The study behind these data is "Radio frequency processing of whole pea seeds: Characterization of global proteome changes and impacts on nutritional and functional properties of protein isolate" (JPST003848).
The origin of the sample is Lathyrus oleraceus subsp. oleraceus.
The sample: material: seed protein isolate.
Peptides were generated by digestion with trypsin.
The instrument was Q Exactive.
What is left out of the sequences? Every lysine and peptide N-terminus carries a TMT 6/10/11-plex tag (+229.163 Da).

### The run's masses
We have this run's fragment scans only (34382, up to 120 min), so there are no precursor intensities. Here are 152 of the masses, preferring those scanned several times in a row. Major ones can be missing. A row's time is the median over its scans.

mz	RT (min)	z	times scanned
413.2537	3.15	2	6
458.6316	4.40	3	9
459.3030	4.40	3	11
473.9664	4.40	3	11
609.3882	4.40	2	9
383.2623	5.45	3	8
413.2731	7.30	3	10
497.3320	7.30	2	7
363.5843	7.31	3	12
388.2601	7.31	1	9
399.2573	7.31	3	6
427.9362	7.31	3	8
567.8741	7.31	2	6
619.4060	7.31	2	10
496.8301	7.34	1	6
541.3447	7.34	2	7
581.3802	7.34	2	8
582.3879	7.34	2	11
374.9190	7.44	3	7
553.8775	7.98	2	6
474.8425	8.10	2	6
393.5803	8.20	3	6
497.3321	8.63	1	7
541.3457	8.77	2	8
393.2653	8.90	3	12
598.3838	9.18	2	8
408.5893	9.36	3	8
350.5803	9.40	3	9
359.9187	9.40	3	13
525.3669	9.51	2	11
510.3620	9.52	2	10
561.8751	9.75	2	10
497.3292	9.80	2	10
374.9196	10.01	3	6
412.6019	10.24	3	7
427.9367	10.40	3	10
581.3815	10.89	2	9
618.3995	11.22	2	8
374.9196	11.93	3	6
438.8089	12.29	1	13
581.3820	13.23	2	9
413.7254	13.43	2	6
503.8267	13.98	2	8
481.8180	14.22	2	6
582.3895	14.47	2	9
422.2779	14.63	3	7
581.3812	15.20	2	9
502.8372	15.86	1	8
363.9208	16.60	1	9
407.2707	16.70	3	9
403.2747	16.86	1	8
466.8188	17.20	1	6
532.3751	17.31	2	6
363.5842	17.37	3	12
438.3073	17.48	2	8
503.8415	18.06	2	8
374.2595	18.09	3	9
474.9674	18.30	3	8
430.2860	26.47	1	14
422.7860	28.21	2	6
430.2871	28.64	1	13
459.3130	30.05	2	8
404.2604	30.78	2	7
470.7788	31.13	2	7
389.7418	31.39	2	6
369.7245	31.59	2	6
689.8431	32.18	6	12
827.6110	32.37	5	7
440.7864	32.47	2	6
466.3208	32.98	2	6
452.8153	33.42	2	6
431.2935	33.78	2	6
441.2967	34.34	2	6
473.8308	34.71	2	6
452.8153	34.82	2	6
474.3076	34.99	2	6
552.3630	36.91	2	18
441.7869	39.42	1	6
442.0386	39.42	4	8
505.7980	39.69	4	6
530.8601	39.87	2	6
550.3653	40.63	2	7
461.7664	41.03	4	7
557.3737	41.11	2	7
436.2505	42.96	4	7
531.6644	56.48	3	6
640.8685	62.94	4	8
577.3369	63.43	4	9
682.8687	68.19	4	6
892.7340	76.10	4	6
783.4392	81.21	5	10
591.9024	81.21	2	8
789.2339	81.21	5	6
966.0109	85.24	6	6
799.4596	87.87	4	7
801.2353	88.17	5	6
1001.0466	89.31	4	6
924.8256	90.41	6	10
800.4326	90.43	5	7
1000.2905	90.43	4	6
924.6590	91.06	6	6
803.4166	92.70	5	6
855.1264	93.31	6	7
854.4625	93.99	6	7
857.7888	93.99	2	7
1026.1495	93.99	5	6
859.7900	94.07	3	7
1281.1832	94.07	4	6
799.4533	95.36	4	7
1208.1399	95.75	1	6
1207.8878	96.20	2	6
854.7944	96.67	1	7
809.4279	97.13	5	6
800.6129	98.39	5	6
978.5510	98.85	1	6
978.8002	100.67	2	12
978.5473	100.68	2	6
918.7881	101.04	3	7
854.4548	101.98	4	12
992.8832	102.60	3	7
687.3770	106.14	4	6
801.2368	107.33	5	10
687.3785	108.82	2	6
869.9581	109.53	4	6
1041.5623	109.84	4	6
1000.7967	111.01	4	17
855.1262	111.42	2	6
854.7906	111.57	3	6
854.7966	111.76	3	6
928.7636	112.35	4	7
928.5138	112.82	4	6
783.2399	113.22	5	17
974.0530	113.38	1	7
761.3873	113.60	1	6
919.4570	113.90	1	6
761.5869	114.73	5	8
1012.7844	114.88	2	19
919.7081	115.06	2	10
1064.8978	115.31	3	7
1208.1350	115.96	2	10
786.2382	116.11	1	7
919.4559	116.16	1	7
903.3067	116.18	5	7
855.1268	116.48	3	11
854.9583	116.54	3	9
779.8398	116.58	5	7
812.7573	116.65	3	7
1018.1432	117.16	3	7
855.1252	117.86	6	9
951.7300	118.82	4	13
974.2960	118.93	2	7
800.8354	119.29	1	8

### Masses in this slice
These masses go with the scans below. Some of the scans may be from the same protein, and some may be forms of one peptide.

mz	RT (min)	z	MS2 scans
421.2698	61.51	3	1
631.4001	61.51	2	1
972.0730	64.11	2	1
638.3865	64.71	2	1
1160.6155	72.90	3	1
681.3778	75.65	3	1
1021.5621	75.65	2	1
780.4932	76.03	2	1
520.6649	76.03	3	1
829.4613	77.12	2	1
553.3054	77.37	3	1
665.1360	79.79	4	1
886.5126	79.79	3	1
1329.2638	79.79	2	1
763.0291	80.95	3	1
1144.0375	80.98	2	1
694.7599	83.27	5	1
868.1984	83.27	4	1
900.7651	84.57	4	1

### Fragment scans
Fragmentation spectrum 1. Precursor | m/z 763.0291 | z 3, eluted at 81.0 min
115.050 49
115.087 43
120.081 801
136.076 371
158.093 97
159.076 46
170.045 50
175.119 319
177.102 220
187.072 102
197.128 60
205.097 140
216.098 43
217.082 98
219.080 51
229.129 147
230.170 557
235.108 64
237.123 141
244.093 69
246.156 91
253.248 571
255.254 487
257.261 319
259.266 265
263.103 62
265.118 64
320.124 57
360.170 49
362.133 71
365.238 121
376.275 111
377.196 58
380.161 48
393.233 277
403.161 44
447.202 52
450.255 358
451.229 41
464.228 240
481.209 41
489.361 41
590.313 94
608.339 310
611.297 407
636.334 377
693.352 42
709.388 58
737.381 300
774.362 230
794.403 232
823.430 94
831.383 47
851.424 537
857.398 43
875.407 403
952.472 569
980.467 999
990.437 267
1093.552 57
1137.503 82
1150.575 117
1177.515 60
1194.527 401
Ion assignments:
175.119  y1
246.156  y2
377.196  y3
464.228  y4
611.297  y5
774.362  y6
875.407  y7
990.437  y8
1137.503  y9
1194.527  y10
393.233  b1
450.255  b2
636.334  b3
737.381  b4
794.403  b5
851.424  b6
980.467  b7
1093.552  b8
1150.575  b9
158.093  y1-NH3
229.129  y2-NH3
360.170  y3-NH3
447.202  y4-NH3
857.398  y7-H2O
365.238  a1
608.339  a3
709.388  a4
823.430  a6
952.472  a7
115.050  int(GG)
159.076  int(TG)
177.102  int(GF-CO)
187.072  int(GE)
205.097  int(GF)
216.098  int(TGG)
217.082  int(DT)
219.080  int(SM)
235.108  int(FS)
237.123  int(TY-CO)
244.093  int(GGE)
263.103  int(FD)
265.118  int(TY)
320.124  int(GFD)
120.081  F immonium
136.076  Y immonium
230.170  whole tag
Likeliest peptide: YGWTGGEIGFDTYFSMAR (prob. 0.99)
Source protein: 5-methyltetrahydropteroyltriglutamate--homocysteine S-methyltransferase (KIW84_032937, A0A068LJH6)

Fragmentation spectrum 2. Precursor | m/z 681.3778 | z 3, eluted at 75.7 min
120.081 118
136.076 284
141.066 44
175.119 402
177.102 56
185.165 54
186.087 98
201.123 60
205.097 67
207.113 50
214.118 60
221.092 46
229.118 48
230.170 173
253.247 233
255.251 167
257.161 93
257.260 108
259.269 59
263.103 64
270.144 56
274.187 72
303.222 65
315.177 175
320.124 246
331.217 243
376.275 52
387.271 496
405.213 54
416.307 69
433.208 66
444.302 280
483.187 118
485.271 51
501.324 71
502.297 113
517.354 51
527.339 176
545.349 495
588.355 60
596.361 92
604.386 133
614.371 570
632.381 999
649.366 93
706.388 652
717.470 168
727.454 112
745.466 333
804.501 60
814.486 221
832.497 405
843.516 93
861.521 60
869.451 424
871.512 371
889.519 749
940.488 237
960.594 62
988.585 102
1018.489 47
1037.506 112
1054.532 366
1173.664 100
Ion assignments:
175.119  y1
274.187  y2
387.271  y3
502.297  y4
649.366  y5
706.388  y6
869.451  y7
940.488  y8
1054.532  y9
331.217  b1
444.302  b2
545.349  b3
632.381  b4
745.466  b5
832.497  b6
889.519  b7
988.585  b8
1173.664  b10
257.161  y2-NH3
485.271  y4-NH3
1037.506  y9-NH3
527.339  b3-H2O
614.371  b4-H2O
727.454  b5-H2O
814.486  b6-H2O
871.512  b7-H2O
303.222  a1
416.307  a2
517.354  a3
604.386  a4
717.470  a5
804.501  a6
861.521  a7
960.594  a8
177.102  int(GF-CO)
186.087  int(NA)
201.123  int(SL)
205.097  int(GF)
214.118  int(VN)
221.092  int(YG)
229.118  int(DL)
263.103  int(FD)
320.124  int(GFD)
433.208  int(GFDL)
483.187  int(YGFD)
120.081  F immonium
136.076  Y immonium
230.170  whole tag
Likeliest peptide: TLTSLSGVNAYGFDLVR (prob. 0.99)
Source protein: 5-methyltetrahydropteroyltriglutamate--homocysteine S-methyltransferase (KIW84_032937, A0A068LJH6)

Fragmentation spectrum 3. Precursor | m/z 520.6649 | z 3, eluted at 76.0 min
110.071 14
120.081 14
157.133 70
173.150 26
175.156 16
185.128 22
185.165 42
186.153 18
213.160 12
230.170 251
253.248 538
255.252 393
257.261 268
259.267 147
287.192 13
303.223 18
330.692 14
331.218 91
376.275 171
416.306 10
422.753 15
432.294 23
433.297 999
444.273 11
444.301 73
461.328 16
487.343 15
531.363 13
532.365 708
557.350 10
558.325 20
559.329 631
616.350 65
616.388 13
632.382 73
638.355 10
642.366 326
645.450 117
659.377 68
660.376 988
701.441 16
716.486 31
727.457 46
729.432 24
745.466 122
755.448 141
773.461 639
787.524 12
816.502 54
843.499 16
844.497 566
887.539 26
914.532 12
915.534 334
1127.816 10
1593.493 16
Ion assignments:
376.275  y1
433.297  y2
532.365  y3
645.450  y4
716.486  y5
787.524  y6
331.218  b1
444.301  b2
559.329  b3
660.376  b4
773.461  b5
844.497  b6
915.534  b7
642.366  b4-H2O
755.448  b5-H2O
303.223  a1
416.306  a2
632.382  a4
745.466  a5
816.502  a6
887.539  a7
157.133  int(LA-CO)
185.128  int(LA)
185.165  int(IV-CO)
213.160  int(IV)
230.170  whole tag
Likeliest peptide: TLDTLAAIVGK (prob. 0.99)
Source protein: 5-methyltetrahydropteroyltriglutamate--homocysteine S-methyltransferase (KIW84_032937, A0A068LJH6)

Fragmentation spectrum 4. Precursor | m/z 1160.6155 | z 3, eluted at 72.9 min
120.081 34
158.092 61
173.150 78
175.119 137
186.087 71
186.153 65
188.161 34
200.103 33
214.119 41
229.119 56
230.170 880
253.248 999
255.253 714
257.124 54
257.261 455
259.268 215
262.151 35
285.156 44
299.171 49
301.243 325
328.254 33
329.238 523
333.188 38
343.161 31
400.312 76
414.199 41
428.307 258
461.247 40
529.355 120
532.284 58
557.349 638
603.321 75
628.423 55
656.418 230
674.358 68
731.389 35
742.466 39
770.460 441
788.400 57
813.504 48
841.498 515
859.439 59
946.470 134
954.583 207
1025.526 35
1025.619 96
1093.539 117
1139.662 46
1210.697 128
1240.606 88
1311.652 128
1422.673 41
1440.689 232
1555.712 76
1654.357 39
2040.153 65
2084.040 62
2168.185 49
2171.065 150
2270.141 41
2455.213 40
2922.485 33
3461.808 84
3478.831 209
Ion assignments:
175.119  y1
262.151  y2
333.188  y3
461.247  y4
532.284  y5
603.321  y6
674.358  y7
788.400  y8
859.439  y9
946.470  y10
1093.539  y11
1240.606  y12
1311.652  y13
1440.689  y14
1555.712  y15
2084.040  y18
2171.065  y19
2270.141  y20
2455.213  y22
329.238  b1
428.307  b2
557.349  b3
656.418  b4
770.460  b5
841.498  b6
954.583  b7
1025.619  b8
1139.662  b9
1210.697  b10
2040.153  b16
158.092  y1-NH3
1422.673  y14-H2O
301.243  a1
400.312  a2
529.355  a3
628.423  a4
742.466  a5
813.504  a6
186.087  int(NA)
200.103  int(AQ)
214.119  int(VN)
229.119  int(VE)
257.124  int(ANA)
285.156  int(VNA)
299.171  int(NAL)
343.161  int(EVN)
414.199  int(EVNA)
120.081  F immonium
230.170  whole tag
Likeliest peptide: VVEVNALANAVSGNKDEAFFSANAAAQASR (prob. 0.99)
Source protein: a variant or close relative of 5-methyltetrahydropteroyltriglutamate--homocysteine S-methyltransferase (KIW84_032937, A0A068LJH6)

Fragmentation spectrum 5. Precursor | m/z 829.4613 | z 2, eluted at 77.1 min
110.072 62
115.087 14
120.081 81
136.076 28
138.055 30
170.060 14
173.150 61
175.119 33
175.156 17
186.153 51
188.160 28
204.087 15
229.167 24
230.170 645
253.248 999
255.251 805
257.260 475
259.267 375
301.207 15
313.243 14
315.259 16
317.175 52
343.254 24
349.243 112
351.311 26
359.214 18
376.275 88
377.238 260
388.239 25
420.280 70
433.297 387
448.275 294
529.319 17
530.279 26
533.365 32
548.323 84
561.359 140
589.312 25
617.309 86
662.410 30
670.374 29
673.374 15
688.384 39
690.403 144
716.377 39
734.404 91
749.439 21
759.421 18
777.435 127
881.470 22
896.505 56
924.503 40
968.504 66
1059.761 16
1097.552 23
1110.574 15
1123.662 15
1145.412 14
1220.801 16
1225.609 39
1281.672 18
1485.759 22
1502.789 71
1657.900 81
Ion assignments:
376.275  y1
433.297  y2
548.323  y3
734.404  y4
881.470  y5
968.504  y6
1097.552  y7
1281.672  y9
377.238  b1
448.275  b2
561.359  b3
690.403  b4
777.435  b5
924.503  b6
1110.574  b7
1225.609  b8
759.421  b5-H2O
349.243  a1
420.280  a2
533.365  a3
662.410  a4
749.439  a5
896.505  a6
1657.900  p
120.081  F immonium
230.170  whole tag
Likeliest peptide: FALESFWDGK (prob. 0.90)
Source protein: 5-methyltetrahydropteroyltriglutamate--homocysteine S-methyltransferase (KIW84_032937, A0A068LJH6)

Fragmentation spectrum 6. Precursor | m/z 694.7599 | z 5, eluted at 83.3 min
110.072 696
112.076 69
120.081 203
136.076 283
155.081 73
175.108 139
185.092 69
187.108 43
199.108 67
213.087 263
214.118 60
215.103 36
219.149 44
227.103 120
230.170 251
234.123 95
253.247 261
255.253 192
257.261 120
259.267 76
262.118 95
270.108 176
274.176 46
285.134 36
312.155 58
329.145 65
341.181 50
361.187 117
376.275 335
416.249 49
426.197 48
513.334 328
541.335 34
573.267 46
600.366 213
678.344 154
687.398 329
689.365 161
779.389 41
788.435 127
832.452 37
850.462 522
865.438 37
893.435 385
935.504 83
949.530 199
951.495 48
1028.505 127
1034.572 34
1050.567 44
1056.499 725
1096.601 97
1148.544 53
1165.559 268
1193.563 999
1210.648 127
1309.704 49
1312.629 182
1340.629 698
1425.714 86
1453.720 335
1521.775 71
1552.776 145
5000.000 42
Ion assignments:
376.275  y1
513.334  y2
600.366  y3
687.398  y4
850.462  y5
949.530  y6
1096.601  y7
1210.648  y8
1309.704  y9
416.249  b1
678.344  b3
779.389  b4
893.435  b5
1056.499  b6
1193.563  b7
1340.629  b8
1453.720  b9
1552.776  b10
832.452  y5-H2O
865.438  a5
1028.505  a6
1165.559  a7
1312.629  a8
1425.714  a9
155.081  int(GP)
185.092  int(PD-CO)
187.108  int(DV-CO)
199.108  int(PE-CO)
213.087  int(PD)
214.118  int(VN)
215.103  int(DV)
227.103  int(PE)
234.123  int(NF-CO)
262.118  int(NF)
270.108  int(GPD)
285.134  int(HF)
312.155  int(PDV)
329.145  int(DVN)
361.187  int(VNF)
426.197  int(PDVN)
573.267  int(PDVNF)
110.072  H immonium
120.081  F immonium
136.076  Y immonium
230.170  whole tag
Likeliest peptide: WFDTNYHFIVPELGPDVNFVYSSHK (prob. 0.99)
Source protein: 5-methyltetrahydropteroyltriglutamate--homocysteine S-methyltransferase (KIW84_032937, A0A068LJH6)

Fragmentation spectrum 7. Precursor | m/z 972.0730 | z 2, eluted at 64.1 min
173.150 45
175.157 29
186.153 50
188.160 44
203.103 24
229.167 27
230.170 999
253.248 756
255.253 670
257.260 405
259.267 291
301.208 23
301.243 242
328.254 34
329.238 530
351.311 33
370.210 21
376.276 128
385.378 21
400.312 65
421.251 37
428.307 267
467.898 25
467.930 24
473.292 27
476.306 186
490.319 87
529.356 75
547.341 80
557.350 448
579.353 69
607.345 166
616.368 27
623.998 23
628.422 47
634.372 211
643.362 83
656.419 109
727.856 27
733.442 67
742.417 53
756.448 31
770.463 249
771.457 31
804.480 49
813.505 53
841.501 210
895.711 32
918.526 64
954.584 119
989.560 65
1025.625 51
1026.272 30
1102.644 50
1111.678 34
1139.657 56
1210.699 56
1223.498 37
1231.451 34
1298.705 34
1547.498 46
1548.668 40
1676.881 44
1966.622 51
Compared with scan 4, the neutral mass is about 1536.69 Da lighter. Recurring here: scan 4's b3, b4, b5, b6, b7, b8, b9 and b10. Shifted by that mass: scan 4's y18 to 547.341 (y3 here), y19 to 634.372 (y4 here), y20 to 733.442 (y5 here), y22 to 918.526 (y7 here).
Ion assignments:
376.276  y1
490.319  y2
547.341  y3
634.372  y4
733.442  y5
804.480  y6
918.526  y7
989.560  y8
1102.644  y9
329.238  b1
428.307  b2
557.350  b3
656.419  b4
770.463  b5
841.501  b6
954.584  b7
1025.625  b8
1139.657  b9
1210.699  b10
473.292  y2-NH3
616.368  y4-H2O
301.243  a1
400.312  a2
529.356  a3
628.422  a4
813.505  a6
370.210  int(NALA)
230.170  whole tag
Likeliest peptide: VVEVNALANAVSGNK (prob. 0.99)
Source protein: a variant or close relative of 5-methyltetrahydropteroyltriglutamate--homocysteine S-methyltransferase (KIW84_032937, A0A068LJH6)

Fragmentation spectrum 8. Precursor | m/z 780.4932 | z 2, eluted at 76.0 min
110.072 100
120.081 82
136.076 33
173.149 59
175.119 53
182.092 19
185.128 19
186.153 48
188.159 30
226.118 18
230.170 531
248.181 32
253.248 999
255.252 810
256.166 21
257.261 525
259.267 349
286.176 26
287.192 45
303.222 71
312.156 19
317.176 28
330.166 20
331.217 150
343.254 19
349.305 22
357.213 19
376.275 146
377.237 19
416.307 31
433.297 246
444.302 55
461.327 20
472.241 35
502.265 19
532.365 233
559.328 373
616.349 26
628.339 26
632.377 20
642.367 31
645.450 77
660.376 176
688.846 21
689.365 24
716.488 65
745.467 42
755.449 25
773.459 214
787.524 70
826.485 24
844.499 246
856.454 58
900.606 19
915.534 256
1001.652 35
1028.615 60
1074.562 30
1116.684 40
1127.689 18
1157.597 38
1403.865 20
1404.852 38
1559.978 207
The same neutral mass as scan 3, at another charge and at about the same time. Recurring here: scan 3's b6, b7, y1, y2, y3, y4, y5 and y6.
Ion assignments:
376.275  y1
433.297  y2
532.365  y3
645.450  y4
716.488  y5
787.524  y6
900.606  y7
1001.652  y8
1116.684  y9
331.217  b1
444.302  b2
559.328  b3
660.376  b4
773.459  b5
844.499  b6
915.534  b7
1028.615  b8
1127.689  b9
642.367  b4-H2O
755.449  b5-H2O
826.485  b6-H2O
303.222  a1
416.307  a2
632.377  a4
745.467  a5
1559.978  p
256.166  int(LAA)
286.176  int(TLA)
312.156  int(LDT-H2O)
330.166  int(LDT)
357.213  int(TLAA)
230.170  whole tag
Likeliest peptide: TLDTLAAIVGK (prob. 0.99)
Source protein: 5-methyltetrahydropteroyltriglutamate--homocysteine S-methyltransferase (KIW84_032937, A0A068LJH6)

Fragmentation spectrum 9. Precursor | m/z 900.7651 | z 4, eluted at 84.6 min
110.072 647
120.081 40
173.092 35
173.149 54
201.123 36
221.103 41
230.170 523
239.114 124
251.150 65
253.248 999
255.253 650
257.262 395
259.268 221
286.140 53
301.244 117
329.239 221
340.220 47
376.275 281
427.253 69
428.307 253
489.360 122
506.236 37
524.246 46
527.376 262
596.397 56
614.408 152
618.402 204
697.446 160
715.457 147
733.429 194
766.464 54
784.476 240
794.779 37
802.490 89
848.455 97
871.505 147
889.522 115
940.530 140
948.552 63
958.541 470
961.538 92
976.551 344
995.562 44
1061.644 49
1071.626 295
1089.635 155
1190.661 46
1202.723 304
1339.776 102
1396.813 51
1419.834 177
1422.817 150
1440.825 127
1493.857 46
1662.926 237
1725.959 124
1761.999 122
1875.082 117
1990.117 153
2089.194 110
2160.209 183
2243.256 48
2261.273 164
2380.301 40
Ion assignments:
376.275  y1
489.360  y2
618.402  y3
733.429  y4
848.455  y5
961.538  y6
1419.834  y8
1662.926  y10
1761.999  y11
1875.082  y12
1990.117  y13
995.562  y13²⁺
2089.194  y14
2160.209  y15
2261.273  y16
329.239  b1
428.307  b2
527.376  b3
614.408  b4
715.457  b5
802.490  b6
889.522  b7
976.551  b8
1089.635  b9
1202.723  b10
1339.776  b11
1440.825  b12
1725.959  b15
2243.256  y16-H2O
2380.301  y17-H2O
1190.661  y17-H2O²⁺
596.397  b4-H2O
697.446  b5-H2O
784.476  b6-H2O
871.505  b7-H2O
958.541  b8-H2O
1071.626  b9-H2O
1422.817  b12-H2O
1493.857  b13-H2O
301.244  a1
948.552  a8
1061.644  a9
173.092  int(TA)
201.123  int(SL)
221.103  int(HT-H2O)
239.114  int(HT)
251.150  int(LH)
286.140  int(AVD)
427.253  int(VDLV)
110.072  H immonium
230.170  whole tag
Likeliest peptide: VVVSTSSSLLHTAVDLVNETKLDDEIK (prob. 0.99)
Source protein: 5-methyltetrahydropteroyltriglutamate--homocysteine S-methyltransferase (KIW84_032937, A0A068LJH6)

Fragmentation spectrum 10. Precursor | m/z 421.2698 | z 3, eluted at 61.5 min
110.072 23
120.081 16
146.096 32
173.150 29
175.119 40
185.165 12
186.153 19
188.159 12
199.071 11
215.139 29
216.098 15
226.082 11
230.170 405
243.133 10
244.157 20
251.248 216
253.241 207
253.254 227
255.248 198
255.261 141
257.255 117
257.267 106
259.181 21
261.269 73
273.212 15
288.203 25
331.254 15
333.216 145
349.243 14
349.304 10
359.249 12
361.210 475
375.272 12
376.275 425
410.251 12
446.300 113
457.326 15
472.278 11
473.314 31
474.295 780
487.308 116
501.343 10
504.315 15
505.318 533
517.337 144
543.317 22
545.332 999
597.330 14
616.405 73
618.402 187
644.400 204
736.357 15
Ion assignments:
376.275  y1
505.318  y2
618.402  y3
361.210  b1
474.295  b2
545.332  b3
644.400  b4
359.249  y1-NH3
487.308  y2-H2O
244.157  y2-H2O²⁺
333.216  a1
446.300  a2
517.337  a3
616.405  a4
215.139  int(LE-CO)
243.133  int(LE)
230.170  whole tag
Likeliest peptide: MLAVLEK (prob. 0.99)
Source protein: 5-methyltetrahydropteroyltriglutamate--homocysteine S-methyltransferase (KIW84_032937, A0A068LJH6)

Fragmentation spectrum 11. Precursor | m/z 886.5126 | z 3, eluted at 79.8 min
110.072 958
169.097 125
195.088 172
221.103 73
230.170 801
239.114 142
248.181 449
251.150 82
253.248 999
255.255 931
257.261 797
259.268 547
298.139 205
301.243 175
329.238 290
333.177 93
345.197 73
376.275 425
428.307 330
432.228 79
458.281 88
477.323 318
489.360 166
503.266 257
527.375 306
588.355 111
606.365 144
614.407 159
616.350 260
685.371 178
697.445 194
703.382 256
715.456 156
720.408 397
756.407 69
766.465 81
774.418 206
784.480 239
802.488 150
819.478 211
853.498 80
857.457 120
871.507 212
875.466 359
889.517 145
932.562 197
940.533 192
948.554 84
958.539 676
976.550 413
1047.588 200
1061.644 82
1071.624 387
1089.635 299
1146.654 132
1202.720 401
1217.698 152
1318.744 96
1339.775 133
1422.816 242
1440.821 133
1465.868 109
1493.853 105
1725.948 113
Compared with scan 9, the neutral mass is about 942.52 Da lighter. Recurring here: scan 9's b7, b8, b9, b10, b11, b12, b15 and y1. Shifted by that mass: that scan's y8 to 477.323 (y2 here), y10 to 720.408 (y4 here), y11 to 819.478 (y5 here), y12 to 932.562 (y6 here), y13 to 1047.588 (y7 here).
Ion assignments:
376.275  y1
477.323  y2
606.365  y3
720.408  y4
819.478  y5
932.562  y6
1047.588  y7
1146.654  y8
1217.698  y9
1318.744  y10
329.238  b1
428.307  b2
527.375  b3
614.407  b4
715.456  b5
802.488  b6
889.517  b7
976.550  b8
1089.635  b9
1202.720  b10
1339.775  b11
1440.821  b12
1725.948  b15
588.355  y3-H2O
703.382  y4-NH3
697.445  b5-H2O
784.480  b6-H2O
871.507  b7-H2O
958.539  b8-H2O
1071.624  b9-H2O
1422.816  b12-H2O
1493.853  b13-H2O
301.243  a1
948.554  a8
1061.644  a9
221.103  int(HT-H2O)
239.114  int(HT)
251.150  int(LH)
110.072  H immonium
230.170  whole tag
Likeliest peptide: VVVSTSSSLLHTAVDLVNETK (prob. 0.99)
Source protein: 5-methyltetrahydropteroyltriglutamate--homocysteine S-methyltransferase (KIW84_032937, A0A068LJH6)

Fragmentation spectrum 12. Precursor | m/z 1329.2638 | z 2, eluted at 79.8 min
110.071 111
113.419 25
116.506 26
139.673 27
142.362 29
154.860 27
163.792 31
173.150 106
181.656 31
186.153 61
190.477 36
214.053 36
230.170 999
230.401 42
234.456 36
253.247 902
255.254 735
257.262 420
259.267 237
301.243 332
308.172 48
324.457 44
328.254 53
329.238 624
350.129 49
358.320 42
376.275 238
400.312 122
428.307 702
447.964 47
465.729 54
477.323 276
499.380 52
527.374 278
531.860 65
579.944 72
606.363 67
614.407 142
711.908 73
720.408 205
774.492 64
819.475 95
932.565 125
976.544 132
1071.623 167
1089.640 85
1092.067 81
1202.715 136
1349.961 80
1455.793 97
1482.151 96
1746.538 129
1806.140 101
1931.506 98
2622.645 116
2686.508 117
The same neutral mass as scan 11, at another charge and at about the same time. The peaks in common include scan 11's b9, b10, y1, y2, y3, y4, y5 and y6.
Ion assignments:
376.275  y1
477.323  y2
606.363  y3
720.408  y4
819.475  y5
932.565  y6
1455.793  y11
329.238  b1
428.307  b2
527.374  b3
614.407  b4
976.544  b8
1089.640  b9
1202.715  b10
1071.623  b9-H2O
711.908  b12-H2O²⁺
301.243  a1
400.312  a2
499.380  a3
110.071  H immonium
230.170  whole tag
Likeliest peptide: VVVSTSSSLLHTAVDLVNETK (prob. 0.99)
Source protein: 5-methyltetrahydropteroyltriglutamate--homocysteine S-methyltransferase (KIW84_032937, A0A068LJH6)

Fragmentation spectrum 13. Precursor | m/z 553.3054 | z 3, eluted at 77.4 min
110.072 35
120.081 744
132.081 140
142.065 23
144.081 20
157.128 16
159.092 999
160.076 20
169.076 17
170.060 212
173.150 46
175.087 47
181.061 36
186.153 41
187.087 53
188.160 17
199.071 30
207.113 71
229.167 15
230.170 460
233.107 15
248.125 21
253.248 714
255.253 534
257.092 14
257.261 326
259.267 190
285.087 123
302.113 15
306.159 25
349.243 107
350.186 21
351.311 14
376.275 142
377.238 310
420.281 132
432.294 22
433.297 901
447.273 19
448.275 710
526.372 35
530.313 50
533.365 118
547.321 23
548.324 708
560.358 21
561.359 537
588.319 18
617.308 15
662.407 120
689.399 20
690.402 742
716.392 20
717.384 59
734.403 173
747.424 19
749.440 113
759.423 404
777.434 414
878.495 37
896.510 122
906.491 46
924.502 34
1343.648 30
Same neutral mass as scan 5, at another charge and at about the same time. Shared peaks include that scan's b3, b4, b5, b6, y1, y2, y3 and y4.
Ion assignments:
376.275  y1
433.297  y2
548.324  y3
734.403  y4
377.238  b1
448.275  b2
561.359  b3
690.402  b4
777.434  b5
924.502  b6
530.313  y3-H2O
716.392  y4-H2O
759.423  b5-H2O
906.491  b6-H2O
349.243  a1
420.281  a2
533.365  a3
662.407  a4
749.440  a5
896.510  a6
302.113  int(WD)
120.081  F immonium
159.092  W immonium
230.170  whole tag
Likeliest peptide: FALESFWDGK (prob. 0.99)
Source protein: 5-methyltetrahydropteroyltriglutamate--homocysteine S-methyltransferase (KIW84_032937, A0A068LJH6)

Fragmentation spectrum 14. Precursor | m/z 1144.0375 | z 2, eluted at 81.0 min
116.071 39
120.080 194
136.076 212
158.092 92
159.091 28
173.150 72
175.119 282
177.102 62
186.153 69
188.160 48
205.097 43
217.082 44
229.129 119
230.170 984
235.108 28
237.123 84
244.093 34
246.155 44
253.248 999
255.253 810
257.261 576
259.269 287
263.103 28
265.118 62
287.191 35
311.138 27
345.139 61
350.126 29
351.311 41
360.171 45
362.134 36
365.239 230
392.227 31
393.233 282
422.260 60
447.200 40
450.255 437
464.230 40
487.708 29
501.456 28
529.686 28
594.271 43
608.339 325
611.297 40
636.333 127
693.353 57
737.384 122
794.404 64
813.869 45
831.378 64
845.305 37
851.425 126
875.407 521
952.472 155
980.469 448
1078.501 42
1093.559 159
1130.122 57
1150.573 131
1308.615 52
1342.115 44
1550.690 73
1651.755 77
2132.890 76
Same neutral mass as scan 1, at another charge and at about the same time. The peaks in common include that scan's b7, b8, b9, y1, y2, y4, y5 and y7.
Ion assignments:
175.119  y1
246.155  y2
464.230  y4
611.297  y5
875.407  y7
1550.690  y14
1651.755  y15
393.233  b1
450.255  b2
636.333  b3
737.384  b4
794.404  b5
851.425  b6
980.469  b7
1093.559  b8
1150.573  b9
158.092  y1-NH3
229.129  y2-NH3
360.171  y3-NH3
447.200  y4-NH3
594.271  y5-NH3
365.239  a1
422.260  a2
608.339  a3
952.472  a7
177.102  int(GF-CO)
205.097  int(GF)
217.082  int(DT)
235.108  int(FS)
237.123  int(TY-CO)
244.093  int(GGE)
263.103  int(FD)
265.118  int(TY)
311.138  int(YF)
345.139  int(TGGE)
120.080  F immonium
136.076  Y immonium
159.091  W immonium
230.170  whole tag
Likeliest peptide: YGWTGGEIGFDTYFSMAR (prob. 0.99)
Source protein: 5-methyltetrahydropteroyltriglutamate--homocysteine S-methyltransferase (KIW84_032937, A0A068LJH6)

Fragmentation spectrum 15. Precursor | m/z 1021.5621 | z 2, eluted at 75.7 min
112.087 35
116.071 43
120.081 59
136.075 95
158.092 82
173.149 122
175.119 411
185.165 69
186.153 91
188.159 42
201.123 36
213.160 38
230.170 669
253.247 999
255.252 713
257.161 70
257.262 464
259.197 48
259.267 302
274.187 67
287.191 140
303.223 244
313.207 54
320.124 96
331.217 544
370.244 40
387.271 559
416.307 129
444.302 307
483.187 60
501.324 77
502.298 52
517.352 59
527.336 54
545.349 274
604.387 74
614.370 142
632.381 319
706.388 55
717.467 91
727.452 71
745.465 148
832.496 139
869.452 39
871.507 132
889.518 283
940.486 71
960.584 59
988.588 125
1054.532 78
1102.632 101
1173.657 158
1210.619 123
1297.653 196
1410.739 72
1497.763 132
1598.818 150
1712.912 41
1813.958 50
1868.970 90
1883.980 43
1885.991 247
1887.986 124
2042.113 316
The same neutral mass as scan 2, in a different charge state and at about the same time. Recurring here: that scan's y1, y2, y3, y4, y6, y7, y8 and y9.
Ion assignments:
175.119  y1
274.187  y2
387.271  y3
502.298  y4
706.388  y6
869.452  y7
940.486  y8
1054.532  y9
1210.619  y11
1297.653  y12
1410.739  y13
1497.763  y14
1598.818  y15
331.217  b1
444.302  b2
545.349  b3
632.381  b4
745.465  b5
832.496  b6
889.518  b7
988.588  b8
1102.632  b9
1173.657  b10
158.092  y1-NH3
257.161  y2-NH3
370.244  y3-NH3
527.336  b3-H2O
614.370  b4-H2O
727.452  b5-H2O
871.507  b7-H2O
303.223  a1
416.307  a2
517.352  a3
604.387  a4
717.467  a5
2042.113  p
185.165  int(LV-CO)
201.123  int(SL)
213.160  int(LV)
320.124  int(GFD)
483.187  int(YGFD)
112.087  R-NH3 immonium
120.081  F immonium
136.075  Y immonium
230.170  whole tag
Likeliest peptide: TLTSLSGVNAYGFDLVR (prob. 0.99)
Source protein: 5-methyltetrahydropteroyltriglutamate--homocysteine S-methyltransferase (KIW84_032937, A0A068LJH6)

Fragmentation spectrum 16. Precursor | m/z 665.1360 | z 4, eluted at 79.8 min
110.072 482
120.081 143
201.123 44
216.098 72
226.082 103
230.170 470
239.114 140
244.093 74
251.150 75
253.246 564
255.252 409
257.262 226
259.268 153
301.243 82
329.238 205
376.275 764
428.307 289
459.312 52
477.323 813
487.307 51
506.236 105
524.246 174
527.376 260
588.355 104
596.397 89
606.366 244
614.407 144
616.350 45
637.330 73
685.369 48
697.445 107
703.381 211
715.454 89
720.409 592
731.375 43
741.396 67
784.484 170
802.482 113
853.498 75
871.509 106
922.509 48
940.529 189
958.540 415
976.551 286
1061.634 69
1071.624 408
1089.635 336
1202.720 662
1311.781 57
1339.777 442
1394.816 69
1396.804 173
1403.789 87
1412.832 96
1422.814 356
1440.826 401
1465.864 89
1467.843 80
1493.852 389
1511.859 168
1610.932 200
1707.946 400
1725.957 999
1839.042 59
The same neutral mass as scan 11, in a different charge state and at about the same time. Shared peaks include scan 11's b10, b11, b12, b15, y1, y2, y3 and y4.
Ion assignments:
376.275  y1
477.323  y2
606.366  y3
720.409  y4
329.238  b1
428.307  b2
527.376  b3
614.407  b4
715.454  b5
802.482  b6
976.551  b8
1089.635  b9
1202.720  b10
1339.777  b11
1440.826  b12
1511.859  b13
1610.932  b14
1725.957  b15
1839.042  b16
459.312  y2-H2O
588.355  y3-H2O
703.381  y4-NH3
596.397  b4-H2O
697.445  b5-H2O
784.484  b6-H2O
871.509  b7-H2O
958.540  b8-H2O
1071.624  b9-H2O
1422.814  b12-H2O
1493.852  b13-H2O
1707.946  b15-H2O
301.243  a1
1061.634  a9
1311.781  a11
1412.832  a12
201.123  int(SL)
216.098  int(NE-CO)
226.082  int(NE-H2O)
239.114  int(HT)
244.093  int(NE)
251.150  int(LH)
110.072  H immonium
230.170  whole tag
Likeliest peptide: VVVSTSSSLLHTAVDLVNETK (prob. 0.99)
Source protein: 5-methyltetrahydropteroyltriglutamate--homocysteine S-methyltransferase (KIW84_032937, A0A068LJH6)

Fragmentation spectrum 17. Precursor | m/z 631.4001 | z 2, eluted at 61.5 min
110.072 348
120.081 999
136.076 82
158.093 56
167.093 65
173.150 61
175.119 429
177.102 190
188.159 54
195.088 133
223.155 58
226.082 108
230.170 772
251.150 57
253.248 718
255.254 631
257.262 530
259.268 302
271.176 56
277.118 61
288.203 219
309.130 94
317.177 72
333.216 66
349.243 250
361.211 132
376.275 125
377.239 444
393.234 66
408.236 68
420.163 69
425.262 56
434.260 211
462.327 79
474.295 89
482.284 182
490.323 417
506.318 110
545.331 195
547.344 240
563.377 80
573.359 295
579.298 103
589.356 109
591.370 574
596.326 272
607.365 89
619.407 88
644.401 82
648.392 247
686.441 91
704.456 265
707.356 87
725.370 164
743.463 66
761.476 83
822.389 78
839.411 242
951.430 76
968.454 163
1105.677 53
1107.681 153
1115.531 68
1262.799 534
The same neutral mass as scan 10, at another charge and at about the same time. The peaks in common include scan 10's b1, b2, b3, b4 and y1.
Ion assignments:
376.275  y1
361.211  b1
474.295  b2
545.331  b3
644.401  b4
333.216  a1
230.170  whole tag
Likeliest peptide: MLAVLEK (prob. 0.90)
Source protein: 5-methyltetrahydropteroyltriglutamate--homocysteine S-methyltransferase (KIW84_032937, A0A068LJH6)

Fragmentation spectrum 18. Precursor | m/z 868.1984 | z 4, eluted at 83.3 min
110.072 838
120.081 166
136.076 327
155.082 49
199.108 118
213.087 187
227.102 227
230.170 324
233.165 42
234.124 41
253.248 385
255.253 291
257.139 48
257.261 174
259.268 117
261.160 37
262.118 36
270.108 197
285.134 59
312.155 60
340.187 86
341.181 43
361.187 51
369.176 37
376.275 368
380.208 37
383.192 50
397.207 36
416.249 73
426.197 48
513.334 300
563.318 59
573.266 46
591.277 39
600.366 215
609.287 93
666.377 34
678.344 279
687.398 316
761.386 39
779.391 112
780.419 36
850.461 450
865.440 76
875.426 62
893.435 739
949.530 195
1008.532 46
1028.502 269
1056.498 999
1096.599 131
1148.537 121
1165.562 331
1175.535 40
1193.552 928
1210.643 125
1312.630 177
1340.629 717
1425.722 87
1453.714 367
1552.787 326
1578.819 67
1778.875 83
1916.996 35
Same neutral mass as scan 6, in a different charge state and at about the same time. Shared peaks include that scan's y1, y2, y3, y4, y5, y6, y7 and y8.
Ion assignments:
376.275  y1
513.334  y2
600.366  y3
687.398  y4
850.461  y5
949.530  y6
1096.599  y7
1210.643  y8
1578.819  y12
416.249  b1
563.318  b2
678.344  b3
779.391  b4
893.435  b5
1056.498  b6
1193.552  b7
1340.629  b8
1453.714  b9
1552.787  b10
1778.875  b12
875.426  b5-H2O
865.440  a5
1028.502  a6
1165.562  a7
1312.630  a8
1425.722  a9
155.082  int(GP)
199.108  int(PE-CO)
213.087  int(PD)
227.102  int(PE)
233.165  int(FI-CO)
234.124  int(NF-CO)
257.139  int(HF-CO)
261.160  int(FI)
262.118  int(NF)
270.108  int(GPD)
285.134  int(HF)
312.155  int(PDV)
340.187  int(PEL)
361.187  int(VNF)
369.176  int(GPDV)
383.192  int(LGPD)
397.207  int(PELG)
426.197  int(PDVN)
573.266  int(PDVNF)
609.287  int(PELGPD)
110.072  H immonium
120.081  F immonium
136.076  Y immonium
230.170  whole tag
Likeliest peptide: WFDTNYHFIVPELGPDVNFVYSSHK (prob. 0.99)
Source protein: 5-methyltetrahydropteroyltriglutamate--homocysteine S-methyltransferase (KIW84_032937, A0A068LJH6)

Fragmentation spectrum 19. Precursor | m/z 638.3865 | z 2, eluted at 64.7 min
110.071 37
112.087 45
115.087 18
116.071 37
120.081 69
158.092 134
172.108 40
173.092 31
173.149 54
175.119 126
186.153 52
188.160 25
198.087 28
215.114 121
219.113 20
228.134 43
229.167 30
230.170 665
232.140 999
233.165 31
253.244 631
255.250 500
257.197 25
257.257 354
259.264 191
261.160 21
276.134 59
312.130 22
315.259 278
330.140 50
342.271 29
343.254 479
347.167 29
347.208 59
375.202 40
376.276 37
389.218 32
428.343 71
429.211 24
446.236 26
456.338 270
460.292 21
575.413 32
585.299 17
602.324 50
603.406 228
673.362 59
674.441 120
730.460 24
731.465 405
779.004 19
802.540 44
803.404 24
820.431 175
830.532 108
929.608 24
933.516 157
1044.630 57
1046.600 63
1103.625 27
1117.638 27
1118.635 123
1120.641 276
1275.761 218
Ion assignments:
175.119  y1
232.140  y2
347.167  y3
446.236  y4
602.324  y6
673.362  y7
820.431  y8
933.516  y9
343.254  b1
456.338  b2
603.406  b3
674.441  b4
731.465  b5
830.532  b6
929.608  b7
1044.630  b8
158.092  y1-NH3
215.114  y2-NH3
330.140  y3-NH3
429.211  y4-NH3
585.299  y6-NH3
803.404  y8-NH3
315.259  a1
428.343  a2
575.413  a3
802.540  a6
1275.761  p
219.113  int(FA)
228.134  int(AGV)
233.165  int(IF-CO)
261.160  int(IF)
276.134  int(FAG)
375.202  int(FAGV)
389.218  int(IFAG)
112.087  R-NH3 immonium
120.081  F immonium
230.170  whole tag
Likeliest peptide: LIFAGVVDGR (prob. 0.85) or LLFAGVVDGR (prob. 0.15)
These differ only by I and L, which have the same mass.
Source protein: 5-methyltetrahydropteroyltriglutamate--homocysteine S-methyltransferase (KIW84_032937, A0A068LJH6)

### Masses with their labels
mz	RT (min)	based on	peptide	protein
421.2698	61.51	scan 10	MLAVLEK	5-methyltetrahydropteroyltriglutamate--homocysteine S-methyltransferase (A0A068LJH6)
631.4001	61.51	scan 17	MLAVLEK	5-methyltetrahydropteroyltriglutamate--homocysteine S-methyltransferase (A0A068LJH6)
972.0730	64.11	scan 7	VVEVNALANAVSGNK	a variant or close relative of 5-methyltetrahydropteroyltriglutamate--homocysteine S-methyltransferase (A0A068LJH6)
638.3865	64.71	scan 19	LIFAGVVDGR	5-methyltetrahydropteroyltriglutamate--homocysteine S-methyltransferase (A0A068LJH6)
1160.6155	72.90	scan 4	VVEVNALANAVSGNKDEAFFSANAAAQASR	a variant or close relative of 5-methyltetrahydropteroyltriglutamate--homocysteine S-methyltransferase (A0A068LJH6)
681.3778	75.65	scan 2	TLTSLSGVNAYGFDLVR	5-methyltetrahydropteroyltriglutamate--homocysteine S-methyltransferase (A0A068LJH6)
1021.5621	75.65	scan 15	TLTSLSGVNAYGFDLVR	5-methyltetrahydropteroyltriglutamate--homocysteine S-methyltransferase (A0A068LJH6)
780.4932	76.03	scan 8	TLDTLAAIVGK	5-methyltetrahydropteroyltriglutamate--homocysteine S-methyltransferase (A0A068LJH6)
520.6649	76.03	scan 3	TLDTLAAIVGK	5-methyltetrahydropteroyltriglutamate--homocysteine S-methyltransferase (A0A068LJH6)
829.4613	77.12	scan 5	FALESFWDGK	5-methyltetrahydropteroyltriglutamate--homocysteine S-methyltransferase (A0A068LJH6)
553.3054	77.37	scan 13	FALESFWDGK	5-methyltetrahydropteroyltriglutamate--homocysteine S-methyltransferase (A0A068LJH6)
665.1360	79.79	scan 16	VVVSTSSSLLHTAVDLVNETK	5-methyltetrahydropteroyltriglutamate--homocysteine S-methyltransferase (A0A068LJH6)
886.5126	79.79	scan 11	VVVSTSSSLLHTAVDLVNETK	5-methyltetrahydropteroyltriglutamate--homocysteine S-methyltransferase (A0A068LJH6)
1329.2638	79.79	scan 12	VVVSTSSSLLHTAVDLVNETK	5-methyltetrahydropteroyltriglutamate--homocysteine S-methyltransferase (A0A068LJH6)
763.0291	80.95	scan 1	YGWTGGEIGFDTYFSMAR	5-methyltetrahydropteroyltriglutamate--homocysteine S-methyltransferase (A0A068LJH6)
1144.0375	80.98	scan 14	YGWTGGEIGFDTYFSMAR	5-methyltetrahydropteroyltriglutamate--homocysteine S-methyltransferase (A0A068LJH6)
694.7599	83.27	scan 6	WFDTNYHFIVPELGPDVNFVYSSHK	5-methyltetrahydropteroyltriglutamate--homocysteine S-methyltransferase (A0A068LJH6)
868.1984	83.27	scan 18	WFDTNYHFIVPELGPDVNFVYSSHK	5-methyltetrahydropteroyltriglutamate--homocysteine S-methyltransferase (A0A068LJH6)
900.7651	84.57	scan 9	VVVSTSSSLLHTAVDLVNETKLDDEIK	5-methyltetrahydropteroyltriglutamate--homocysteine S-methyltransferase (A0A068LJH6)

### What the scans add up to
- Scans 1, 2, 3, 4, 5, 6, 7, 8, 9, 10, 11, 12, 13, 14, 15, 16, 17, 18 and 19: 11 peptides of 5-methyltetrahydropteroyltriglutamate--homocysteine S-methyltransferase (KIW84_032937, A0A068LJH6) or of its close relatives.